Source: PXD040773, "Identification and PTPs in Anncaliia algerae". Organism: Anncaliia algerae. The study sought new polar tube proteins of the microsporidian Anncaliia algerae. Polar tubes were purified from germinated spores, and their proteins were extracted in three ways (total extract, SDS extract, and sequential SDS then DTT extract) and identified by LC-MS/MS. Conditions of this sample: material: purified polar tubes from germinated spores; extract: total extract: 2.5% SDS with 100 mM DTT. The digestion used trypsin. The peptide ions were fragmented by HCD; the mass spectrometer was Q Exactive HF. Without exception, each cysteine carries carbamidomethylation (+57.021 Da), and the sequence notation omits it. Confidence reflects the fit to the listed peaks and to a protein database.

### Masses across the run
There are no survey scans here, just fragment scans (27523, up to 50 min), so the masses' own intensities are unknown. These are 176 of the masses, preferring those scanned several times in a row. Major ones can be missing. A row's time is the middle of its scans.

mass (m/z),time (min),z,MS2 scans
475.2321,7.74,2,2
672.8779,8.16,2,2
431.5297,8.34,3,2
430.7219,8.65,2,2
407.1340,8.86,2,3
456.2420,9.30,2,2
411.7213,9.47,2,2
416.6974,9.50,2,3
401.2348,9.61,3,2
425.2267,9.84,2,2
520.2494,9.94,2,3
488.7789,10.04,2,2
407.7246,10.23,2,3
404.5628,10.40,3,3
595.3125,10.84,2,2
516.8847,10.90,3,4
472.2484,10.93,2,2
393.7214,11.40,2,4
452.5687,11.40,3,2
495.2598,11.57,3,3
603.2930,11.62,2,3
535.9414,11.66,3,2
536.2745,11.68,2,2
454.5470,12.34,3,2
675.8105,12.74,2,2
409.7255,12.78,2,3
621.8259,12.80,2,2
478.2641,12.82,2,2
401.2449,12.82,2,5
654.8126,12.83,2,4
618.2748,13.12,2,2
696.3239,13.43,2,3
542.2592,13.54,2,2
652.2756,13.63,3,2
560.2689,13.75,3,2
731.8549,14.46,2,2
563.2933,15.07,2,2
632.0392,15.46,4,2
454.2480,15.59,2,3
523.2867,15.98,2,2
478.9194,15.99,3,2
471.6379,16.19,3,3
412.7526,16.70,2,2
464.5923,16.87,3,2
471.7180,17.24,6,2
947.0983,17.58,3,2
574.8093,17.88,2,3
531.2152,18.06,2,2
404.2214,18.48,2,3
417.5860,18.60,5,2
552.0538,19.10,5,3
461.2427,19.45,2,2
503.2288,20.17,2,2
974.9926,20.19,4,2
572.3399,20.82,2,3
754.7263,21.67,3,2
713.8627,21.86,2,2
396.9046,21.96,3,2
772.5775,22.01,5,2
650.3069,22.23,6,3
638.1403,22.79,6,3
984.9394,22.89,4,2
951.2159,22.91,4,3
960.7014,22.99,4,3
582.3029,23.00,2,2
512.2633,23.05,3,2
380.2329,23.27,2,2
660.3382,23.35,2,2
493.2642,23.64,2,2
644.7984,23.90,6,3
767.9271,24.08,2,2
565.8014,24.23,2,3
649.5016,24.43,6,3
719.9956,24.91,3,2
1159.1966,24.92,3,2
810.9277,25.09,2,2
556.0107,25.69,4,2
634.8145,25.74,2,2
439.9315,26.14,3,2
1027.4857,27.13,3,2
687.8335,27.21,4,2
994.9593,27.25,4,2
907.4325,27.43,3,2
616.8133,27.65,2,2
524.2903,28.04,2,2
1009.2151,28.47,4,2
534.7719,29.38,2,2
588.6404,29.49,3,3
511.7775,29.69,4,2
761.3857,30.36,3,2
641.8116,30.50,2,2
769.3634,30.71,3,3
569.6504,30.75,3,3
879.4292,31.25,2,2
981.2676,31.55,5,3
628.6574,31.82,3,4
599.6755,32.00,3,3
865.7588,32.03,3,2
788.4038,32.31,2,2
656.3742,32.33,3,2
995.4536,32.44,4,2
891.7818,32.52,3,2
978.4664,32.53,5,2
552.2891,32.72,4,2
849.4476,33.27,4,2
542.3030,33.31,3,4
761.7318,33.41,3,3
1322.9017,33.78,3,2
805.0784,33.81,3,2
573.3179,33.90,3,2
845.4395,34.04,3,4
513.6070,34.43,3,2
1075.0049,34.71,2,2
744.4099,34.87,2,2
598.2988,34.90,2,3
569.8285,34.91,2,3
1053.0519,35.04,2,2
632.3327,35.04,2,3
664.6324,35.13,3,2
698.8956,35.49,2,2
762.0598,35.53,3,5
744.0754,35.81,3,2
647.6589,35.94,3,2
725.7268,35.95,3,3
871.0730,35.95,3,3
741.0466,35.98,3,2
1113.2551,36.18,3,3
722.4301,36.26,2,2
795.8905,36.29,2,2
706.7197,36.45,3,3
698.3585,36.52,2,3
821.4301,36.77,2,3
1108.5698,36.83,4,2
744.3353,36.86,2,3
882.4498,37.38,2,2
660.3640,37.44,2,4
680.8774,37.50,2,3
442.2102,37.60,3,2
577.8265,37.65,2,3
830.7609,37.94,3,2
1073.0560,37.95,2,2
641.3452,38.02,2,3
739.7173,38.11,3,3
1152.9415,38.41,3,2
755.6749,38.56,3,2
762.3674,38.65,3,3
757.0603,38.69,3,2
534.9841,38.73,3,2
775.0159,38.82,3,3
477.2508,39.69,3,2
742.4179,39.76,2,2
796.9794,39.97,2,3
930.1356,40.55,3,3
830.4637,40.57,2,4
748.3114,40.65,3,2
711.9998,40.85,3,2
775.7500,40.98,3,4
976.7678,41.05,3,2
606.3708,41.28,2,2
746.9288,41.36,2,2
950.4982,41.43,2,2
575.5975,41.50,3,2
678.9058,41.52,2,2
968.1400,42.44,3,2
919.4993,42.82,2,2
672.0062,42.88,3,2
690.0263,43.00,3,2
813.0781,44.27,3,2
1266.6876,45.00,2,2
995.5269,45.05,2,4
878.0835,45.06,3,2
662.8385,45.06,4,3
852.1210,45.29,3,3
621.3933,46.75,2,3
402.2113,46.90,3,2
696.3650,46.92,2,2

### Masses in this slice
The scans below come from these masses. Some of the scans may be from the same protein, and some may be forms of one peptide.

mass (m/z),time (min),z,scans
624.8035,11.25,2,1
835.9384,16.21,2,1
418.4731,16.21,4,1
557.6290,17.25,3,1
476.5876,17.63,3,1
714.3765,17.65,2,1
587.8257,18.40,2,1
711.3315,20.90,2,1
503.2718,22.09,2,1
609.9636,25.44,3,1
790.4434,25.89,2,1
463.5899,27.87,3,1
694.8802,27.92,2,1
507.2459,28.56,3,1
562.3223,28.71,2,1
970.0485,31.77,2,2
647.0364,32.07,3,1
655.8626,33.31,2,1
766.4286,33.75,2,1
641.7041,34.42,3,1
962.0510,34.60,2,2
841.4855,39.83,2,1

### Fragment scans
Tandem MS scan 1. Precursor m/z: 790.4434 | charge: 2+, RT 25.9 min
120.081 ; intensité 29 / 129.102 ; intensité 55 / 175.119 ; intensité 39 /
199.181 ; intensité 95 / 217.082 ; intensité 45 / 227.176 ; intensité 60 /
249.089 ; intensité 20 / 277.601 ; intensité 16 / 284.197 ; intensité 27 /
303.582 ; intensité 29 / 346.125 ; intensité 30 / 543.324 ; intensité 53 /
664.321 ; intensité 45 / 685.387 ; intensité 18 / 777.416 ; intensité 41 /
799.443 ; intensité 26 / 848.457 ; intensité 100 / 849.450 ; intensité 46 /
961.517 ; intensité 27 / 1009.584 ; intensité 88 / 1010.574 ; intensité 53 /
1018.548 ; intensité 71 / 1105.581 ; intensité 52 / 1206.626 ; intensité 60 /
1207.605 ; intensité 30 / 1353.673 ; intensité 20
Ions assigned: 175.119 = y1+ +R; 543.324 = y5+; 799.443 = y8+ +NAA; 1009.584 = y10+ +PI; 227.176 = b2+ +II; 284.197 = b3+ +G; 199.181 = a2+
Peptide: IIGATDPINAAPGTIR [0.90]
Another precursor seems to contribute: LLM(+15.99)TSGIALTTSAER (2+, m/z 790.42): 777.416 = y7+; 1018.548 = y10+; 1105.581 = y11+; 1206.626 = y12+; 1353.673 = y13+

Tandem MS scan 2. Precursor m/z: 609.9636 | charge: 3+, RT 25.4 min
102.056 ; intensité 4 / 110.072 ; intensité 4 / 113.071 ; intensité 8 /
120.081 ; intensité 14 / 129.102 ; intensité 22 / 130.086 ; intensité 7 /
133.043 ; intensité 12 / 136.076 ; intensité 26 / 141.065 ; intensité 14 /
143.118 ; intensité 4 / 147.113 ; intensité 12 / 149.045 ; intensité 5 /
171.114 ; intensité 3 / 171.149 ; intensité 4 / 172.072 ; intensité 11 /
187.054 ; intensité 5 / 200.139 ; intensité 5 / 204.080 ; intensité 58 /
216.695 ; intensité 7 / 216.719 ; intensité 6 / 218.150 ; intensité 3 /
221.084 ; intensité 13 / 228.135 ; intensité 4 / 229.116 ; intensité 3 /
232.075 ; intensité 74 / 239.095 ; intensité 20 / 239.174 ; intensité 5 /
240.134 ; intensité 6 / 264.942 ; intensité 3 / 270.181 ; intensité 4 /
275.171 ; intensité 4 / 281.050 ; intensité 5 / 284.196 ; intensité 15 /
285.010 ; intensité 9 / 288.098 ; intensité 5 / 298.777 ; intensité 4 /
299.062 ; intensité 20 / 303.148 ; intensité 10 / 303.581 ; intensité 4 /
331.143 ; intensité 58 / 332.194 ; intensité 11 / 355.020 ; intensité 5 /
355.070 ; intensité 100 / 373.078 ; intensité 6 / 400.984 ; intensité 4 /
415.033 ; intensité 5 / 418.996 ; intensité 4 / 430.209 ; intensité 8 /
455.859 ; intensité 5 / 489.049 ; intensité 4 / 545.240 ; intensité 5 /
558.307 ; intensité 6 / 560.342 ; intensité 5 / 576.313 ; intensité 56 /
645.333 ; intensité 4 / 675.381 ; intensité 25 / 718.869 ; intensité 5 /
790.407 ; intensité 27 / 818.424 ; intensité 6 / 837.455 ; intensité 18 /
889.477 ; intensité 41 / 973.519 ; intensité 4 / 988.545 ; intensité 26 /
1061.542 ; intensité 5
Ions assigned: 147.113 = y1+ +K; 560.342 = y5+; 818.424 = y7+ +EE; 1061.542 = y9+ +DK; 645.333 = y11++ +DI; 718.869 = y12++ +F; 172.072 = b2+ +NG; 129.102 = y1-H2O+; 130.086 = y1-NH3+; 102.056 = E immonium; 120.081 = F immonium; 136.076 = Y immonium
Peptide: NGGYFDIDKEESINVK [0.90]

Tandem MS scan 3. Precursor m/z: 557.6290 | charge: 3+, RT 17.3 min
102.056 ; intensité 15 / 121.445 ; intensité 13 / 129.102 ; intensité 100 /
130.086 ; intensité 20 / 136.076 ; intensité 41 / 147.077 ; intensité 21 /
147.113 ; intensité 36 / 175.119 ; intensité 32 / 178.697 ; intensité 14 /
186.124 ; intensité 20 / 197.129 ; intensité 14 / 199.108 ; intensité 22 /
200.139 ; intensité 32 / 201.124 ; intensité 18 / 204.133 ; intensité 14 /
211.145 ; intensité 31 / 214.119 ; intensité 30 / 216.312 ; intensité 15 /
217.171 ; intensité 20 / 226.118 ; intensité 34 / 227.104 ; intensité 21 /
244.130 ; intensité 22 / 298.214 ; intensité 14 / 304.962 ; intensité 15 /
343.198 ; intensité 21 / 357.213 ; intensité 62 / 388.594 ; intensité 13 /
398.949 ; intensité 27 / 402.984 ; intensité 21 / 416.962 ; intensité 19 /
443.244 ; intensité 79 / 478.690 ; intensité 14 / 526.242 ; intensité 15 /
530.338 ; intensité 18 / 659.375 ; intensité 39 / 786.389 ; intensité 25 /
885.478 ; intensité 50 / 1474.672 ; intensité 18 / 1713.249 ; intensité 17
Ions assigned: 175.119 = y1+ +R; 530.338 = y4+ +LNK; 659.375 = y5+ +E; 885.478 = y7+ +PE; 443.244 = y7++; 244.130 = b2+ +DK; 343.198 = b3+ +V; 786.389 = b7+; 226.118 = b2-H2O+; 227.104 = b2-NH3+; 102.056 = E immonium
Peptide: DKVNITDPEELNKR [0.90]

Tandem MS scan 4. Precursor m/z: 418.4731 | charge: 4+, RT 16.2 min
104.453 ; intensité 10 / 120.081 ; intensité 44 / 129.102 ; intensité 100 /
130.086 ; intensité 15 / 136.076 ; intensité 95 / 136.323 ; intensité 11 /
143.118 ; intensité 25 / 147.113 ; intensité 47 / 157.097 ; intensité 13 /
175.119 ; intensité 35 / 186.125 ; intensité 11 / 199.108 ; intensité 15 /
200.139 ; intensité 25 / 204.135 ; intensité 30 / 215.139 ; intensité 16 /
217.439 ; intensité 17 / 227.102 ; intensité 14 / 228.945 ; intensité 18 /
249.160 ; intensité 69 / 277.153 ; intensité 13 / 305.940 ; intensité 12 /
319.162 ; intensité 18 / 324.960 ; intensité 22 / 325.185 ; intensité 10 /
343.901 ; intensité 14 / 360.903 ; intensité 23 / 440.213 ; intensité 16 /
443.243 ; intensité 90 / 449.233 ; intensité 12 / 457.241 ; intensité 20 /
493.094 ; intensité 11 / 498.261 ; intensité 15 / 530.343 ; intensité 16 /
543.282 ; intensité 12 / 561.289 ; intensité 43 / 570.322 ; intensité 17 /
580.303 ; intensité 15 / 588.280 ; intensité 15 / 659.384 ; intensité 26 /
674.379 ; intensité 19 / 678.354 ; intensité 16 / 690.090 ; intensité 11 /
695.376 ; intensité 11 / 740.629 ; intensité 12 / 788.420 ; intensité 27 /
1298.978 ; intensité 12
The same neutral mass as scan 3, in a different charge state. The peaks in common include scan 3's y1+, y4+, y5+ and y7++.
Ions assigned: 175.119 = y1+ +R; 530.343 = y4+ +LNK; 659.384 = y5+ +E; 788.420 = y6+ +E; 443.243 = y7++ +P; 457.241 = b4+; 570.322 = b5+ +I; 227.102 = b2-NH3+; 325.185 = b3-H2O+; 440.213 = b4-NH3+; 277.153 = b5-NH3++
Peptide: DKVNITDPEELNKR [0.99]

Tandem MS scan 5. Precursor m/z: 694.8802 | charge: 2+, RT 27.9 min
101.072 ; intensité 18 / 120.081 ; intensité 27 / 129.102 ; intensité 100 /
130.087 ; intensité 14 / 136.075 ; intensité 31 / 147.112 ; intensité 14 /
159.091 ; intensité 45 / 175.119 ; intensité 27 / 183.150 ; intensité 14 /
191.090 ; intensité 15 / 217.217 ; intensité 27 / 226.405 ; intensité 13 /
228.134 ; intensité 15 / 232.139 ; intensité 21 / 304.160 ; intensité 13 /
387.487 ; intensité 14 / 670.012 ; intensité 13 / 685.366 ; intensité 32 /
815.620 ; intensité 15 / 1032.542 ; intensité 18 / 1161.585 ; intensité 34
Ions assigned: 175.119 = y1+ +R; 232.139 = y2+ +G; 685.366 = y6+; 1032.542 = y9+ +FSL; 1161.585 = y10+ +E; 120.081 = F immonium
Peptide: KVEFSLPNLEGR [0.90]

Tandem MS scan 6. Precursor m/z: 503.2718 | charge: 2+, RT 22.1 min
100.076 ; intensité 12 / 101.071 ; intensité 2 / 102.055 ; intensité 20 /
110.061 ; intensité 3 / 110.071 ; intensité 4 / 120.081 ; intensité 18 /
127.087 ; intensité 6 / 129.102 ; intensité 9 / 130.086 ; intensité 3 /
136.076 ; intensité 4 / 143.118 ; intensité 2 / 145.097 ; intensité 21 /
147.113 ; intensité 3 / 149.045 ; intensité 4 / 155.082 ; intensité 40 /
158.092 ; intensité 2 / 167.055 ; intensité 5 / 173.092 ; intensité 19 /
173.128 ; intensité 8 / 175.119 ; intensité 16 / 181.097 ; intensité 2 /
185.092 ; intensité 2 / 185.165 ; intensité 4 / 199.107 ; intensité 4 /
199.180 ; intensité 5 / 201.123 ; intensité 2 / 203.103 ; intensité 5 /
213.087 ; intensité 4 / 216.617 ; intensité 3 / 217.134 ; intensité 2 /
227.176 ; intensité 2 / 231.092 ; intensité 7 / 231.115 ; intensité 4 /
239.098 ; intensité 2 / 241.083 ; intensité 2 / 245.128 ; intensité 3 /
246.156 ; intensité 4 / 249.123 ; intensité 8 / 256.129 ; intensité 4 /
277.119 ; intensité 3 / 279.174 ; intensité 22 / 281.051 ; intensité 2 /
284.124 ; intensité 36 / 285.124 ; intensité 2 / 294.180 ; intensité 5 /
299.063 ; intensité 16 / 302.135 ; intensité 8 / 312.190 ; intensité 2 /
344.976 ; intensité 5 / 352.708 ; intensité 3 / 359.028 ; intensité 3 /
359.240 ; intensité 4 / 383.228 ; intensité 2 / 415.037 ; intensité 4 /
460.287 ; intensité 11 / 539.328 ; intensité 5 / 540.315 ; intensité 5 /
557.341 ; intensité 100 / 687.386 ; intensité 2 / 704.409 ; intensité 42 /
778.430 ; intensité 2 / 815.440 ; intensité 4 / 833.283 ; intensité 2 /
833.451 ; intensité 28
Ions assigned: 175.119 = y1+ +R; 246.156 = y2+ +A; 359.240 = y3+ +L; 460.287 = y4+ +T; 557.341 = y5+ +P; 279.174 = y5++; 704.409 = y6+ +F; 352.708 = y6++; 833.451 = y7+ +E; 173.092 = b2+ +AT; 302.135 = b3+ +E; 158.092 = y1-NH3+; 539.328 = y5-H2O+; 540.315 = y5-NH3+; 687.386 = y6-NH3+; 815.440 = y7-H2O+; 155.082 = b2-H2O+; 284.124 = b3-H2O+; 145.097 = a2+; 181.097 = int. PT-H2O; 199.107 = int. PT; 217.134 = int. FP-CO; 245.128 = int. FP; 249.123 = int. EF-CO; 277.119 = int. EF; 294.180 = int. PTL-H2O; 312.190 = int. PTL; 383.228 = int. PTLA; 102.055 = E immonium; 120.081 = F immonium
Peptide: ATEFPTLAR [0.99]

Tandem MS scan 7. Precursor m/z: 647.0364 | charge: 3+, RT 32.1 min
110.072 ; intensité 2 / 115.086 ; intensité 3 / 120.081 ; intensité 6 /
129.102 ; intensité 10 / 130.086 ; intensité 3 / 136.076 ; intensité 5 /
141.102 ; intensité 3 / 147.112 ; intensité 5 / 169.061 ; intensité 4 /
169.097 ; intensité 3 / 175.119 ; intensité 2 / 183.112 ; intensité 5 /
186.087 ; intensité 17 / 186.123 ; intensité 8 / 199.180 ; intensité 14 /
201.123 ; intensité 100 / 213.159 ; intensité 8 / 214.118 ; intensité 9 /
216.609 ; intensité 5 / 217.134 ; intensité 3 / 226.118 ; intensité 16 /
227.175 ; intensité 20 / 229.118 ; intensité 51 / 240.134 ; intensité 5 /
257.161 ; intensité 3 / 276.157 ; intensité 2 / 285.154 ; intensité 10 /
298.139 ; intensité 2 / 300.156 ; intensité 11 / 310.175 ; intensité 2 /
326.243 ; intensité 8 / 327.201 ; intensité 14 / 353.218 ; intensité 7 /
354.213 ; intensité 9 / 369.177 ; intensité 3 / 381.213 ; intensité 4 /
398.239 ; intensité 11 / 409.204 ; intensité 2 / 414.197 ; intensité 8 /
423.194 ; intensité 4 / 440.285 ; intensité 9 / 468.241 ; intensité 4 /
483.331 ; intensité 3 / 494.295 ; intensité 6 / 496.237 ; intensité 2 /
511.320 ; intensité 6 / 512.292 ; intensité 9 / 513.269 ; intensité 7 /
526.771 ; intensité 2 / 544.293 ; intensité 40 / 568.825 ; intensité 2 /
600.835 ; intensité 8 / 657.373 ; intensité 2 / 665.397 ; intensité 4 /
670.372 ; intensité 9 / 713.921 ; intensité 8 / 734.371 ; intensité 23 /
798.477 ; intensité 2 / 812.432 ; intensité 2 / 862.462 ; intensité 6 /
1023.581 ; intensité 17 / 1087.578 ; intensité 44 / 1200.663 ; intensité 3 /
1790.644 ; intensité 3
Ions assigned: 147.112 = y1+ +K; 276.157 = y2+ +E; 423.194 = y3+ +M(+15.99); 734.371 = y6+ +PTI; 862.462 = y7+ +K; 1087.578 = y9+ +PQ; 544.293 = y9++; 1200.663 = y10+ +I; 600.835 = y10++; 657.373 = y11++ +L; 713.921 = y12++ +I; 229.118 = b2+ +DL; 300.156 = b3+ +A; 414.197 = b4+ +N; 513.269 = b5+ +V; 129.102 = y1-H2O+; 130.086 = y1-NH3+; 670.372 = y6-CH4SO+; 1023.581 = y9-CH4SO+; 512.292 = y9-CH4SO++; 496.237 = b5-NH3+; 201.123 = a2+; 186.087 = int. AN; 186.123 = int. NV-CO; 199.180 = int. IL-CO; 213.159 = int. VI; 214.118 = int. NV; 226.118 = int. PQ; 227.175 = int. IL; 257.161 = int. QK; 285.154 = int. ANV; 326.243 = int. VIL; 327.201 = int. NVI; 354.213 = int. PQK; 398.239 = int. LANV; 440.285 = int. NVIL; 665.397 = int. PQKPTI
Peptide: DLANVILIPQKPTIM(+15.99)EK [0.99]

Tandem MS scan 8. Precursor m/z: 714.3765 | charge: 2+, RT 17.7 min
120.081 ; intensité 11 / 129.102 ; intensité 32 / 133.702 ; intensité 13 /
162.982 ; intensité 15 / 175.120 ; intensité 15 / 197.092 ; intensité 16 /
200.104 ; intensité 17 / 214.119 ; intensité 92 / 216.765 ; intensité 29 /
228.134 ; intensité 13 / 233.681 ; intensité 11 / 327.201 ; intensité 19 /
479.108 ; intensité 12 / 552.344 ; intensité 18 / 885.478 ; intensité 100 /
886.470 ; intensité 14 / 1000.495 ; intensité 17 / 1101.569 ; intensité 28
Compared with scan 4, the neutral mass is about 243.12 Da lighter. Shared peaks include that scan's y1+. Moved by the same mass: scan 4's b4+ to 214.119 (b2+ here), b5+ to 327.201 (b3+ here).
Ions assigned: 175.120 = y1+ +R; 885.478 = y7+; 1000.495 = y8+ +D; 1101.569 = y9+ +T; 214.119 = b2+ +VN; 327.201 = b3+ +I; 197.092 = b2-NH3+; 228.134 = int. NI
Peptide: VNITDPEELNKR [0.90]

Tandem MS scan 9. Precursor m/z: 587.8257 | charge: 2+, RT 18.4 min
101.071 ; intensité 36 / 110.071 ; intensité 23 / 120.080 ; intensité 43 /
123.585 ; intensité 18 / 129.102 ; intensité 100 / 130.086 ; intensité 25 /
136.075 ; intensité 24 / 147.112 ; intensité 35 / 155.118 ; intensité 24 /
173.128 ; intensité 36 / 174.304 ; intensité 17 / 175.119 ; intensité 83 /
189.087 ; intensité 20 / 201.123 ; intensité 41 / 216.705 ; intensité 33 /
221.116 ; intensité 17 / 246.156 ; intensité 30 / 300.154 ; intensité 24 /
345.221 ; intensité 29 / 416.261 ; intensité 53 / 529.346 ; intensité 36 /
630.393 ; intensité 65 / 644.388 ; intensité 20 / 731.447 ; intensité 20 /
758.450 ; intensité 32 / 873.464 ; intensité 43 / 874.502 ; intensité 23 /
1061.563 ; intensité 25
Ions assigned: 175.119 = y1+ +R; 246.156 = y2+ +A; 345.221 = y3+ +V; 416.261 = y4+ +A; 529.346 = y5+ +L; 630.393 = y6+ +T; 758.450 = y7+ +Q; 1061.563 = y10+ +STD; 201.123 = b2+ +LS; 173.128 = a2+; 189.087 = int. ST; 101.071 = Q immonium
Peptide: LSTDQTLAVAR [0.99]

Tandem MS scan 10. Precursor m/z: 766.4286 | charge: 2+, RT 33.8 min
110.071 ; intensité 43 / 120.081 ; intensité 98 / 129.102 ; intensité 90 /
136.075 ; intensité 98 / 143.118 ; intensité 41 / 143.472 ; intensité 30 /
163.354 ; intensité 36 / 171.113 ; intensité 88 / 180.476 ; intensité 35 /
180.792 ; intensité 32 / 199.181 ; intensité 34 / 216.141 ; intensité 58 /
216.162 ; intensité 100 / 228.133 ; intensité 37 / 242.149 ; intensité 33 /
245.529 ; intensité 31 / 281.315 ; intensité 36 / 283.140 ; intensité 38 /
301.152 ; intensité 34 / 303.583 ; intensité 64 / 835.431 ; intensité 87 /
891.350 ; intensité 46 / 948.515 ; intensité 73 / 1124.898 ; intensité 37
Ions assigned: 835.431 = y7+; 948.515 = y8+ +L; 171.113 = b2+ +VA; 129.102 = y1-H2O+; 143.118 = a2+; 283.140 = int. NSV-H2O; 301.152 = int. NSV; 120.081 = F immonium
Peptide: VAINSVLAFENNLK [0.60]

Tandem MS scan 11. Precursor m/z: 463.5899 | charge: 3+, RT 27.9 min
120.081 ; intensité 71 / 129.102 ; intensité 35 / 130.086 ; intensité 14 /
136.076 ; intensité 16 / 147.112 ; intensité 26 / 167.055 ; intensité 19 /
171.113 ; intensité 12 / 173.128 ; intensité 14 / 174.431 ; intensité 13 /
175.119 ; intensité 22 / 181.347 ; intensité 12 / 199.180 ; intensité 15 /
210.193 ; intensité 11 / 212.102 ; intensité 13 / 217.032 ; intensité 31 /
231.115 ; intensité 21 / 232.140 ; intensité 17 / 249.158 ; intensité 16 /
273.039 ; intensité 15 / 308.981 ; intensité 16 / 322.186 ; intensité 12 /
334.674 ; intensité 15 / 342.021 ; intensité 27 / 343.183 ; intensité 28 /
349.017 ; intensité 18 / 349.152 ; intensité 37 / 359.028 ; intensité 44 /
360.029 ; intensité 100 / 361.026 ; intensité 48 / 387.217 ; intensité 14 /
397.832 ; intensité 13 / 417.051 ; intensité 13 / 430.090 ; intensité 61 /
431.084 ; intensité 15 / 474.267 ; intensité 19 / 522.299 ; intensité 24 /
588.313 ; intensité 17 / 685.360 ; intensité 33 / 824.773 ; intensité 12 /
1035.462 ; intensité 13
Same neutral mass as scan 5, at another charge and at about the same time. Recurring here: scan 5's y1+, y2+ and y6+.
Ions assigned: 175.119 = y1+ +R; 232.140 = y2+ +G; 474.267 = y4+ +LE; 588.313 = y5+ +N; 685.360 = y6+ +P; 343.183 = y6++; 334.674 = y6-NH3++; 120.081 = F immonium
Peptide: KVEFSLPNLEGR [0.90]

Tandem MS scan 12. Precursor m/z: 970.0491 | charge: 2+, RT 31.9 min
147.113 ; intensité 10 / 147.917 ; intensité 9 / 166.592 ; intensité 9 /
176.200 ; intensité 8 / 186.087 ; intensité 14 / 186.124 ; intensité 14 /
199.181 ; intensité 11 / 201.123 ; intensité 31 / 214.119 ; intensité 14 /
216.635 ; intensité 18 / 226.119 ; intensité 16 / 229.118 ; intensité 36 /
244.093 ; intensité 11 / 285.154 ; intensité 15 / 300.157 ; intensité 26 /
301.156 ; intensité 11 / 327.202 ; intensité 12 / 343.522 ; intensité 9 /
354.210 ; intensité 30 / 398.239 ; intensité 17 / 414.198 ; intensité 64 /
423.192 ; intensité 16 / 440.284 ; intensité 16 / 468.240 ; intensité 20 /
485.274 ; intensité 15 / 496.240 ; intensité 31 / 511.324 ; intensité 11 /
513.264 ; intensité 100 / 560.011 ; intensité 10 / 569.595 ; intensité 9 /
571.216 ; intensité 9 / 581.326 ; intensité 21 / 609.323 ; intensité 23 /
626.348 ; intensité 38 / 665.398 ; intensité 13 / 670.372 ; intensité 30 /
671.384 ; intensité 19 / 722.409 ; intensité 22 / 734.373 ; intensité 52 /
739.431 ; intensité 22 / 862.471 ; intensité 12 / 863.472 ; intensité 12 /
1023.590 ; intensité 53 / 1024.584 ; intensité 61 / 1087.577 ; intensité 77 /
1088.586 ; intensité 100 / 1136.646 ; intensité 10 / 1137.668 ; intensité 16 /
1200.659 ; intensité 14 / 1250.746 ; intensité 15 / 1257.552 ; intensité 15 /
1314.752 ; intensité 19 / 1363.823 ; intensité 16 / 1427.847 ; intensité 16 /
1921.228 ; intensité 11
The same neutral mass as scan 7, in a different charge state and at about the same time. Recurring here: that scan's b4+, b5+, y1+, y3+, y6+, y7+, y9+ and y10+.
Ions assigned: 147.113 = y1+ +K; 423.192 = y3+ +M(+15.99)E; 734.373 = y6+ +PTI; 862.471 = y7+ +K; 1087.577 = y9+ +PQ; 1200.659 = y10+ +I; 229.118 = b2+ +DL; 300.157 = b3+ +A; 414.198 = b4+ +N; 513.264 = b5+ +V; 626.348 = b6+ +I; 739.431 = b7+ +L; 670.372 = y6-CH4SO+; 496.240 = b5-NH3+; 609.323 = b6-NH3+; 722.409 = b7-NH3+; 201.123 = a2+; 485.274 = a5+; 186.087 = int. AN; 186.124 = int. NV-CO; 214.119 = int. NV; 226.119 = int. PQ; 285.154 = int. ANV; 327.202 = int. NVI; 354.210 = int. PQK; 398.239 = int. LANV; 440.284 = int. NVIL; 665.398 = int. PQKPTI; 863.472 = y7+ 13C; 1088.586 = y9+ 13C
Peptide: DLANVILIPQKPTIM(+15.99)EK [0.99]

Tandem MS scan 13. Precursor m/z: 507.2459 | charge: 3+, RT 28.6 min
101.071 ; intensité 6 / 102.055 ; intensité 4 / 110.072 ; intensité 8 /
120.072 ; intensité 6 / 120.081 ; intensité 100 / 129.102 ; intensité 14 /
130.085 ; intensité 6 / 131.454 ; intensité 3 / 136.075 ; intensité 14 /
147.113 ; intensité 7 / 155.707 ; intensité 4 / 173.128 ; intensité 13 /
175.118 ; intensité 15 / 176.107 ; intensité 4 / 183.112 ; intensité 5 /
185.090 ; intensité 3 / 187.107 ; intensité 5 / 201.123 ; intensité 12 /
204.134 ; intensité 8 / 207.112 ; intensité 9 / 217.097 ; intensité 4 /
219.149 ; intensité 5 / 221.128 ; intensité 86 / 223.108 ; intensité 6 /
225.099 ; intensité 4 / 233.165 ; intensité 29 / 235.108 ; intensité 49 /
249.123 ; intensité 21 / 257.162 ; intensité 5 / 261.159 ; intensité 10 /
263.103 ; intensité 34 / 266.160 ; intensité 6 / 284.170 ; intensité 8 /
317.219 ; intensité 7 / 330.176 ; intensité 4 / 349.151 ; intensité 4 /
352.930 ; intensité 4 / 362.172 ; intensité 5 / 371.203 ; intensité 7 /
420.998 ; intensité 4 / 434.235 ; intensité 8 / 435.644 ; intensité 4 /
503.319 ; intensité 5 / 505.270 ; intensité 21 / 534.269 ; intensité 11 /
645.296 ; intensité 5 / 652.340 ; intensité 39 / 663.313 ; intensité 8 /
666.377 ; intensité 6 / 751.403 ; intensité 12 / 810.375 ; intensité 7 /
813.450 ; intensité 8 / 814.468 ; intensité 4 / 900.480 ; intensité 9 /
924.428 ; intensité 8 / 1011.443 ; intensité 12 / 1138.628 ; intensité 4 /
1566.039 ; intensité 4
Ions assigned: 147.113 = y1+ +K; 284.170 = y2+ +H; 371.203 = y3+ +S; 534.269 = y4+ +Y; 663.313 = y5+ +E; 810.375 = y6+ +F; 924.428 = y7+ +N; 1011.443 = y8+ +S; 249.123 = b2+ +TF; 129.102 = y1-H2O+; 130.085 = y1-NH3+; 266.160 = y2-H2O+; 645.296 = y5-H2O+; 221.128 = a2+; 207.112 = int. FS-CO; 217.097 = int. FS-H2O; 225.099 = int. SH; 233.165 = int. FI-CO; 235.108 = int. FS; 261.159 = int. FI; 349.151 = int. FSN; 102.055 = E immonium; 110.072 = H immonium; 120.081 = F immonium; 136.075 = Y immonium
Peptide: TFIFSNFEYSHK [0.99]

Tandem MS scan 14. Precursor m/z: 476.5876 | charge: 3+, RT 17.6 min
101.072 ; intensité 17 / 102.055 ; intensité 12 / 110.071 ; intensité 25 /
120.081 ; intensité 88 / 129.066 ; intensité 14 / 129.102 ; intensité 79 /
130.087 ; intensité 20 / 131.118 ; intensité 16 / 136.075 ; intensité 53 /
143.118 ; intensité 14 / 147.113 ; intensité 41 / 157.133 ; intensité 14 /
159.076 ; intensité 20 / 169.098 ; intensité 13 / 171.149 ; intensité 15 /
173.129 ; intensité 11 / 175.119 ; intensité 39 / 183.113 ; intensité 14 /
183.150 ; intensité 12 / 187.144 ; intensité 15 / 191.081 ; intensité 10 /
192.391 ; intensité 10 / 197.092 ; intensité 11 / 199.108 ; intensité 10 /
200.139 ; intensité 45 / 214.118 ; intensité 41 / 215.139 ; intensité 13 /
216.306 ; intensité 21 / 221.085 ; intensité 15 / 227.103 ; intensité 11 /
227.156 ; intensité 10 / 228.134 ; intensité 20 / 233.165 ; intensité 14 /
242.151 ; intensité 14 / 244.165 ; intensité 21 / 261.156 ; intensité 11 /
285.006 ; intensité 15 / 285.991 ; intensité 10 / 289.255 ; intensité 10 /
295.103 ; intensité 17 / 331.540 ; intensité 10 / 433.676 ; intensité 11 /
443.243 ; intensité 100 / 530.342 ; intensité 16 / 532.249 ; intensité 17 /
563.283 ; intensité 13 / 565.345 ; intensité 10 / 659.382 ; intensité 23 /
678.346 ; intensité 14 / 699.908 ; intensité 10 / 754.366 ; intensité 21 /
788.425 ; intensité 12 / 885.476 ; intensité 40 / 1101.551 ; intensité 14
The same neutral mass as scan 8, in a different charge state and at about the same time. The peaks in common include that scan's b2+, y1+, y7+ and y9+.
Ions assigned: 175.119 = y1+ +R; 530.342 = y4+ +LNK; 659.382 = y5+ +E; 788.425 = y6+ +E; 885.476 = y7+ +P; 443.243 = y7++; 1101.551 = y9+ +TD; 214.118 = b2+ +VN; 197.092 = b2-NH3+; 102.055 = E immonium
Peptide: VNITDPEELNKR [0.99]

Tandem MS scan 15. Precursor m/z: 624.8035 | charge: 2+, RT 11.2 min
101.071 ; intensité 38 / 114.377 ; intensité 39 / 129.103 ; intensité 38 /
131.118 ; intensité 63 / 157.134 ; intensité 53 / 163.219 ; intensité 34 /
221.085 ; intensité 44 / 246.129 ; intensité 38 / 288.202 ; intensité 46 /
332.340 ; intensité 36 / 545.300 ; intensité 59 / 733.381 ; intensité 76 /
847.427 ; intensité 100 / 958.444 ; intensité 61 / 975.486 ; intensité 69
Ions assigned: 288.202 = y2+ +LR; 545.300 = y5+ +GAE; 733.381 = y7+ +ST; 847.427 = y8+ +N; 975.486 = y9+ +Q; 958.444 = y9-NH3+; 246.129 = a2+; 101.071 = Q immonium
Peptide: LCQNSTGAELR [0.99]

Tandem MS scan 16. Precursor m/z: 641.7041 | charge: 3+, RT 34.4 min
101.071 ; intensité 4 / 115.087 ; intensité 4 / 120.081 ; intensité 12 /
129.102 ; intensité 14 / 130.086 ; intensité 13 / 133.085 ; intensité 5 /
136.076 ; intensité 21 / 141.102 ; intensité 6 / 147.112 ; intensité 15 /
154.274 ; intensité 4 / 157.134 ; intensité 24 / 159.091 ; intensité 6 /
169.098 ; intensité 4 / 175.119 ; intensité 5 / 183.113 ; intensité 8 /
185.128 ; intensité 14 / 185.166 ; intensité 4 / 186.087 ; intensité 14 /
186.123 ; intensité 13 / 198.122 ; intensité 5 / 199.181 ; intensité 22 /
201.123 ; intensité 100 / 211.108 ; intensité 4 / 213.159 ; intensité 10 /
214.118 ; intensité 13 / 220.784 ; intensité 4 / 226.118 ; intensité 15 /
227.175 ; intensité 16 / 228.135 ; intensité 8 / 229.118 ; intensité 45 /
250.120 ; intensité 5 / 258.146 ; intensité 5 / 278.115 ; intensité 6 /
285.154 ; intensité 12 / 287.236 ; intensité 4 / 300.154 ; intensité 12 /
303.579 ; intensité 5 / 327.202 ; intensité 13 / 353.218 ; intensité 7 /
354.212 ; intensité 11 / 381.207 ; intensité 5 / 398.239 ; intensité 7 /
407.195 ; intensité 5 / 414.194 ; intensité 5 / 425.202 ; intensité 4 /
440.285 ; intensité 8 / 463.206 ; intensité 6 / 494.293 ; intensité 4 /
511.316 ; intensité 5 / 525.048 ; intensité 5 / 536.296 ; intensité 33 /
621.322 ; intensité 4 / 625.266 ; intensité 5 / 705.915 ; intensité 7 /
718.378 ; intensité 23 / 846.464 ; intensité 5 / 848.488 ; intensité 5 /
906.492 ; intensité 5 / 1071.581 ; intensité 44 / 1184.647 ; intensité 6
Against scan 12, the neutral mass is about 15.99 Da lighter. Recurring here: scan 12's b2+, b3+, b4+ and y1+. Moved by the same mass: scan 12's y3+ to 407.195, y6+ to 718.378, y7+ to 846.464, y9+ to 1071.581, y10+ to 1184.647.
Ions assigned: 147.112 = y1+ +K; 407.195 = y3+ +ME; 621.322 = y5+ +TI; 718.378 = y6+ +P; 846.464 = y7+ +K; 1071.581 = y9+ +PQ; 536.296 = y9++; 1184.647 = y10+ +I; 705.915 = y12++ +IL; 229.118 = b2+ +DL; 300.154 = b3+ +A; 414.194 = b4+ +N; 129.102 = y1-H2O+; 130.086 = y1-NH3+; 258.146 = y2-H2O+; 211.108 = b2-H2O+; 201.123 = a2+; 157.134 = int. LA-CO; 185.128 = int. LA; 186.087 = int. AN; 186.123 = int. NV-CO; 198.122 = int. PQ-CO; 199.181 = int. IL-CO; 213.159 = int. VI; 214.118 = int. NV; 226.118 = int. PQ; 227.175 = int. IL; 285.154 = int. ANV; 327.202 = int. NVI; 354.212 = int. PQK; 398.239 = int. LANV; 440.285 = int. NVIL; 101.071 = Q immonium
Peptide: DLANVILIPQKPTIMEK [0.99]

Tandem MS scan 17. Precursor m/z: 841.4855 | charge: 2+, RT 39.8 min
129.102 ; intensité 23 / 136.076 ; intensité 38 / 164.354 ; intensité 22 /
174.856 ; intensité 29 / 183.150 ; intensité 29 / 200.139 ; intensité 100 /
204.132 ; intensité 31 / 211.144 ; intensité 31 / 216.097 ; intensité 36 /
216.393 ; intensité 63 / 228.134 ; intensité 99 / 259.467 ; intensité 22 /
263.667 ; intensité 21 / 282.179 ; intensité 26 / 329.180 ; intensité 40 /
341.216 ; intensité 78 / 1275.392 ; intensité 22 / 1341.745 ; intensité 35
Ions assigned: 204.132 = y2+ +GK; 1341.745 = y14+; 228.134 = b2+ +NL; 341.216 = b3+ +I; 129.102 = y1-H2O+; 200.139 = a2+; 183.150 = int. IP-CO; 211.144 = int. IP; 216.097 = int. AGS; 282.179 = int. PLA; 329.180 = int. LAGS
Peptide: NLIPLAGSAACALLIGK [0.50]

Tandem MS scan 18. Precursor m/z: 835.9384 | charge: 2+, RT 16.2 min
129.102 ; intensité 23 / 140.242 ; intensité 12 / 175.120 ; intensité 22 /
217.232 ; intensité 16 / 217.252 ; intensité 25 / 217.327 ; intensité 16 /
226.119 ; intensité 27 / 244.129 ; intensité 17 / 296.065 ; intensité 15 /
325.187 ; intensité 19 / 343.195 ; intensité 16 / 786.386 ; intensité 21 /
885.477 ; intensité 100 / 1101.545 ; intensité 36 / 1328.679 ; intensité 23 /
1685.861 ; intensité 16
Same neutral mass as scan 3, in a different charge state. The peaks in common include scan 3's b2+, b3+, b7+, y1+ and y7+.
Ions assigned: 175.120 = y1+ +R; 885.477 = y7+; 1101.545 = y9+ +TD; 1328.679 = y11+ +NI; 244.129 = b2+ +DK; 343.195 = b3+ +V; 786.386 = b7+; 226.119 = b2-H2O+; 325.187 = b3-H2O+
Peptide: DKVNITDPEELNKR [0.90]

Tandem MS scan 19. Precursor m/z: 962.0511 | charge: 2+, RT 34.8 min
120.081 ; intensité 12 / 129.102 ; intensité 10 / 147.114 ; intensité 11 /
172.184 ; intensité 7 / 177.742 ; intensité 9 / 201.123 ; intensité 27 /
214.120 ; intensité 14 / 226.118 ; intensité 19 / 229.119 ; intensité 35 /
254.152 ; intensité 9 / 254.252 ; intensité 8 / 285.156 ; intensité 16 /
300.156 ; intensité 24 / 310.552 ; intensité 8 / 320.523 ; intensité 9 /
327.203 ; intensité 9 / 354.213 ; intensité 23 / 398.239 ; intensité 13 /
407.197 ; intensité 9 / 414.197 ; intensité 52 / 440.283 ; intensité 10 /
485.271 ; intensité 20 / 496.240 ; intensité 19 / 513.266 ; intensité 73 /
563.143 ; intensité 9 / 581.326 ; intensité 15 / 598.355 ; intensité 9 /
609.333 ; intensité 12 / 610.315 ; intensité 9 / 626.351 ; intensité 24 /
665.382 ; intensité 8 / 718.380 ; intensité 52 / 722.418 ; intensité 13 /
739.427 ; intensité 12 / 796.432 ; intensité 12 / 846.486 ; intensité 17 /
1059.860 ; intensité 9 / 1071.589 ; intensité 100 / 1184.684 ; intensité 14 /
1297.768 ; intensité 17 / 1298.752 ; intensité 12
The same neutral mass as scan 16, at another charge and at about the same time. Shared peaks include that scan's b2+, b3+, b4+, y1+, y3+, y6+ and y9+.
Ions assigned: 147.114 = y1+ +K; 407.197 = y3+ +ME; 718.380 = y6+ +PTI; 846.486 = y7+ +K; 1071.589 = y9+ +PQ; 1184.684 = y10+ +I; 1297.768 = y11+ +L; 229.119 = b2+ +DL; 300.156 = b3+ +A; 414.197 = b4+ +N; 513.266 = b5+ +V; 626.351 = b6+ +I; 739.427 = b7+ +L; 129.102 = y1-H2O+; 496.240 = b5-NH3+; 609.333 = b6-NH3+; 722.418 = b7-NH3+; 201.123 = a2+; 485.271 = a5+; 598.355 = a6+; 214.120 = int. NV; 226.118 = int. PQ; 285.156 = int. ANV; 327.203 = int. NVI; 354.213 = int. PQK; 398.239 = int. LANV
Peptide: DLANVILIPQKPTIMEK [0.99]

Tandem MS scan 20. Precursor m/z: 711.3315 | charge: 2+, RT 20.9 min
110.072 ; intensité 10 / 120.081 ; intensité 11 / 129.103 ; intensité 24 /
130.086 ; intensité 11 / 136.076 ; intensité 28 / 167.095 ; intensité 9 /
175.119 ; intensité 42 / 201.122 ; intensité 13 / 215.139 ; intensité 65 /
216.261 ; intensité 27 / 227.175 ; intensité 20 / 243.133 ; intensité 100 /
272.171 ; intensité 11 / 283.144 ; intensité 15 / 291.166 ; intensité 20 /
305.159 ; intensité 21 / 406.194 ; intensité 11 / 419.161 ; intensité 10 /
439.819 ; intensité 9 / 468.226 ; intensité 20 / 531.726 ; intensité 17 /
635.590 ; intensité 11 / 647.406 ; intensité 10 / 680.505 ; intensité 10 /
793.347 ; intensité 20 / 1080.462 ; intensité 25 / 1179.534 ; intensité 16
Ions assigned: 291.166 = y3+ +GSK; 406.194 = y4+ +D; 793.347 = y7+ +SNW; 1080.462 = y10+ +GTE; 1179.534 = y11+ +V; 243.133 = b2+ +LE; 129.103 = y1-H2O+; 130.086 = y1-NH3+; 531.726 = y10-H2O++; 215.139 = a2+
Peptide: LEVGTESNWDGSK [0.90]

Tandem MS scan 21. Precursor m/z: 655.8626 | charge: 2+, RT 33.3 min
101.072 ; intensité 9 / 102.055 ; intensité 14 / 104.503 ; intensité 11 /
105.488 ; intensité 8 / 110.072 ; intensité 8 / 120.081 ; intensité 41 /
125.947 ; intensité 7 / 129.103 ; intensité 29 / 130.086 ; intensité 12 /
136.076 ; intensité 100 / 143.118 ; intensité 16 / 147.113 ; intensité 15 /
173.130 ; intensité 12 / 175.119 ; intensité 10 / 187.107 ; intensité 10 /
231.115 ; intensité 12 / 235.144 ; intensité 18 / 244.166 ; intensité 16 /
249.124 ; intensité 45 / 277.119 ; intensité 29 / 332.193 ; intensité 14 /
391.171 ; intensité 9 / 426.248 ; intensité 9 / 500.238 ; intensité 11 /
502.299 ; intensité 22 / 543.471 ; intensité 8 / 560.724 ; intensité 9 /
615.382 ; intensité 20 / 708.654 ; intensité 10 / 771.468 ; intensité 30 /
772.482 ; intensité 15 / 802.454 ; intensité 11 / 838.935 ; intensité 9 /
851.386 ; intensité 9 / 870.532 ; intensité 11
Ions assigned: 147.113 = y1+ +K; 332.193 = y3+ +QG; 502.299 = y5+ +GI; 615.382 = y6+ +I; 771.468 = y8+ +GV; 870.532 = y9+ +V; 277.119 = b2+ +EF; 129.103 = y1-H2O+; 130.086 = y1-NH3+; 187.107 = y2-NH3+; 102.055 = a1+; 249.124 = a2+; 101.072 = Q immonium; 120.081 = F immonium; 136.076 = Y immonium
Peptide: EFYVGVIGIQGK with an M+1 precursor [0.99]

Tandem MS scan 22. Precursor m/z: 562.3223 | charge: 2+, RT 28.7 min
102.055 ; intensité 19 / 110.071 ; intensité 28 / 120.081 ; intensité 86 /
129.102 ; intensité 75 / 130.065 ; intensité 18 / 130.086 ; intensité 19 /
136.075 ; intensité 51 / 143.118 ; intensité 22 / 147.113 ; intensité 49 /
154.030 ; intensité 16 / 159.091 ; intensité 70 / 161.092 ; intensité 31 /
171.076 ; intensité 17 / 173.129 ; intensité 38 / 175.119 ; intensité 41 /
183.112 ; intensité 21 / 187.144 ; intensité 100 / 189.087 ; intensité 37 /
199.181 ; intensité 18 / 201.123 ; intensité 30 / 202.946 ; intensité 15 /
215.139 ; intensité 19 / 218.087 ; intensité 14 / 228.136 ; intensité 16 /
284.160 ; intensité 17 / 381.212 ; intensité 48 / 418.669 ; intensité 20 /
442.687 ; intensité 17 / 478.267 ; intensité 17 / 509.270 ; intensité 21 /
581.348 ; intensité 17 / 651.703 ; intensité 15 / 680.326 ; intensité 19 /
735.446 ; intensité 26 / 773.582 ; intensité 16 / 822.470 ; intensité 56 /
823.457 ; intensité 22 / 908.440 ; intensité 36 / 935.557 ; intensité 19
Ions assigned: 147.113 = y1+ +K; 381.212 = y3+ +SF; 509.270 = y4+ +Q; 735.446 = y6+ +LI; 822.470 = y7+ +S; 935.557 = y8+ +L; 189.087 = b2+ +TS; 129.102 = y1-H2O+; 130.086 = y1-NH3+; 171.076 = b2-H2O+; 284.160 = b3-H2O+; 161.092 = a2+; 120.081 = F immonium
Peptide: TSLSLIQSFK [0.99]

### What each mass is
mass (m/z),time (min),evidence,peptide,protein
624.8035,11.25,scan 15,LCQNSTGAELR,26S proteasome regulatory subunit 7 homolog (A0A059F2V3)
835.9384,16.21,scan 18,DKVNITDPEELNKR,Tr-type G domain-containing protein (A0A059EYL3)
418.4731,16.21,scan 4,DKVNITDPEELNKR,Tr-type G domain-containing protein (A0A059EYL3)
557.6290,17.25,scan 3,DKVNITDPEELNKR,Tr-type G domain-containing protein (A0A059EYL3)
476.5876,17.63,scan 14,VNITDPEELNKR,Tr-type G domain-containing protein (A0A059EYL3)
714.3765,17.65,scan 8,VNITDPEELNKR,Tr-type G domain-containing protein (A0A059EYL3)
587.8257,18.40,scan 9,LSTDQTLAVAR,26S proteasome regulatory subunit 7 homolog (A0A059F2V3)
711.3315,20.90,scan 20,LEVGTESNWDGSK,Hydroxymethylglutaryl-CoA synthase (A0A059F4S5)
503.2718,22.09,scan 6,ATEFPTLAR,Tr-type G domain-containing protein (A0A059EYL3)
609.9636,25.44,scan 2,NGGYFDIDKEESINVK,SEC63 domain-containing protein (A0A059EZ59)
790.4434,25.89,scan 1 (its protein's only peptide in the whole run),IIGATDPINAAPGTIR,Nucleoside diphosphate kinase (A0A059EW63) (rests on one peptide)
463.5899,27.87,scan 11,KVEFSLPNLEGR,26S proteasome regulatory subunit 7 homolog (A0A059F2V3)
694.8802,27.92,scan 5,KVEFSLPNLEGR,26S proteasome regulatory subunit 7 homolog (A0A059F2V3)
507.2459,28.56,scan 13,TFIFSNFEYSHK,tryptophan--tRNA ligase (A0A059F3F9)
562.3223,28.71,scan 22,TSLSLIQSFK,SEC63 domain-containing protein (A0A059EZ59)
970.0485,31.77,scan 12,DLANVILIPQKPTIM(+15.99)EK,Tr-type G domain-containing protein (A0A059EYL3)
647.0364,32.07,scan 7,DLANVILIPQKPTIM(+15.99)EK,Tr-type G domain-containing protein (A0A059EYL3)
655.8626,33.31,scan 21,EFYVGVIGIQGK with an M+1 precursor,6-phosphofructokinase (A0A059EZS9)
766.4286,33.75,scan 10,VAINSVLAFENNLK (uncertain),"Rab GDP dissociation inhibitor (A0A059F0W1), if the peptide is right"
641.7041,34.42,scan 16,DLANVILIPQKPTIMEK,Tr-type G domain-containing protein (A0A059EYL3)
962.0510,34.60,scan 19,DLANVILIPQKPTIMEK,Tr-type G domain-containing protein (A0A059EYL3)
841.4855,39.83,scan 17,NLIPLAGSAACALLIGK (uncertain),"Hydroxymethylglutaryl-CoA synthase (A0A059F4S5), if the peptide is right"

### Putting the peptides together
- Scans 2 and 22: 2 peptides of SEC63 domain-containing protein (H312_02576, A0A059EZ59). These scans cover residues 145-154 and 321-336 of its 348 residues.
- Scans 3, 4, 6, 7, 8, 12, 14, 16, 18 and 19: 4 peptides of Tr-type G domain-containing protein (H312_02492, A0A059EYL3). These scans cover residues 401-440 of its 482 residues.
- Scans 5, 9, 11 and 15: 3 peptides of 26S proteasome regulatory subunit 7 homolog (H312_01220, A0A059F2V3). These scans cover residues 67-77, 326-337 and 362-372 of its 419 residues.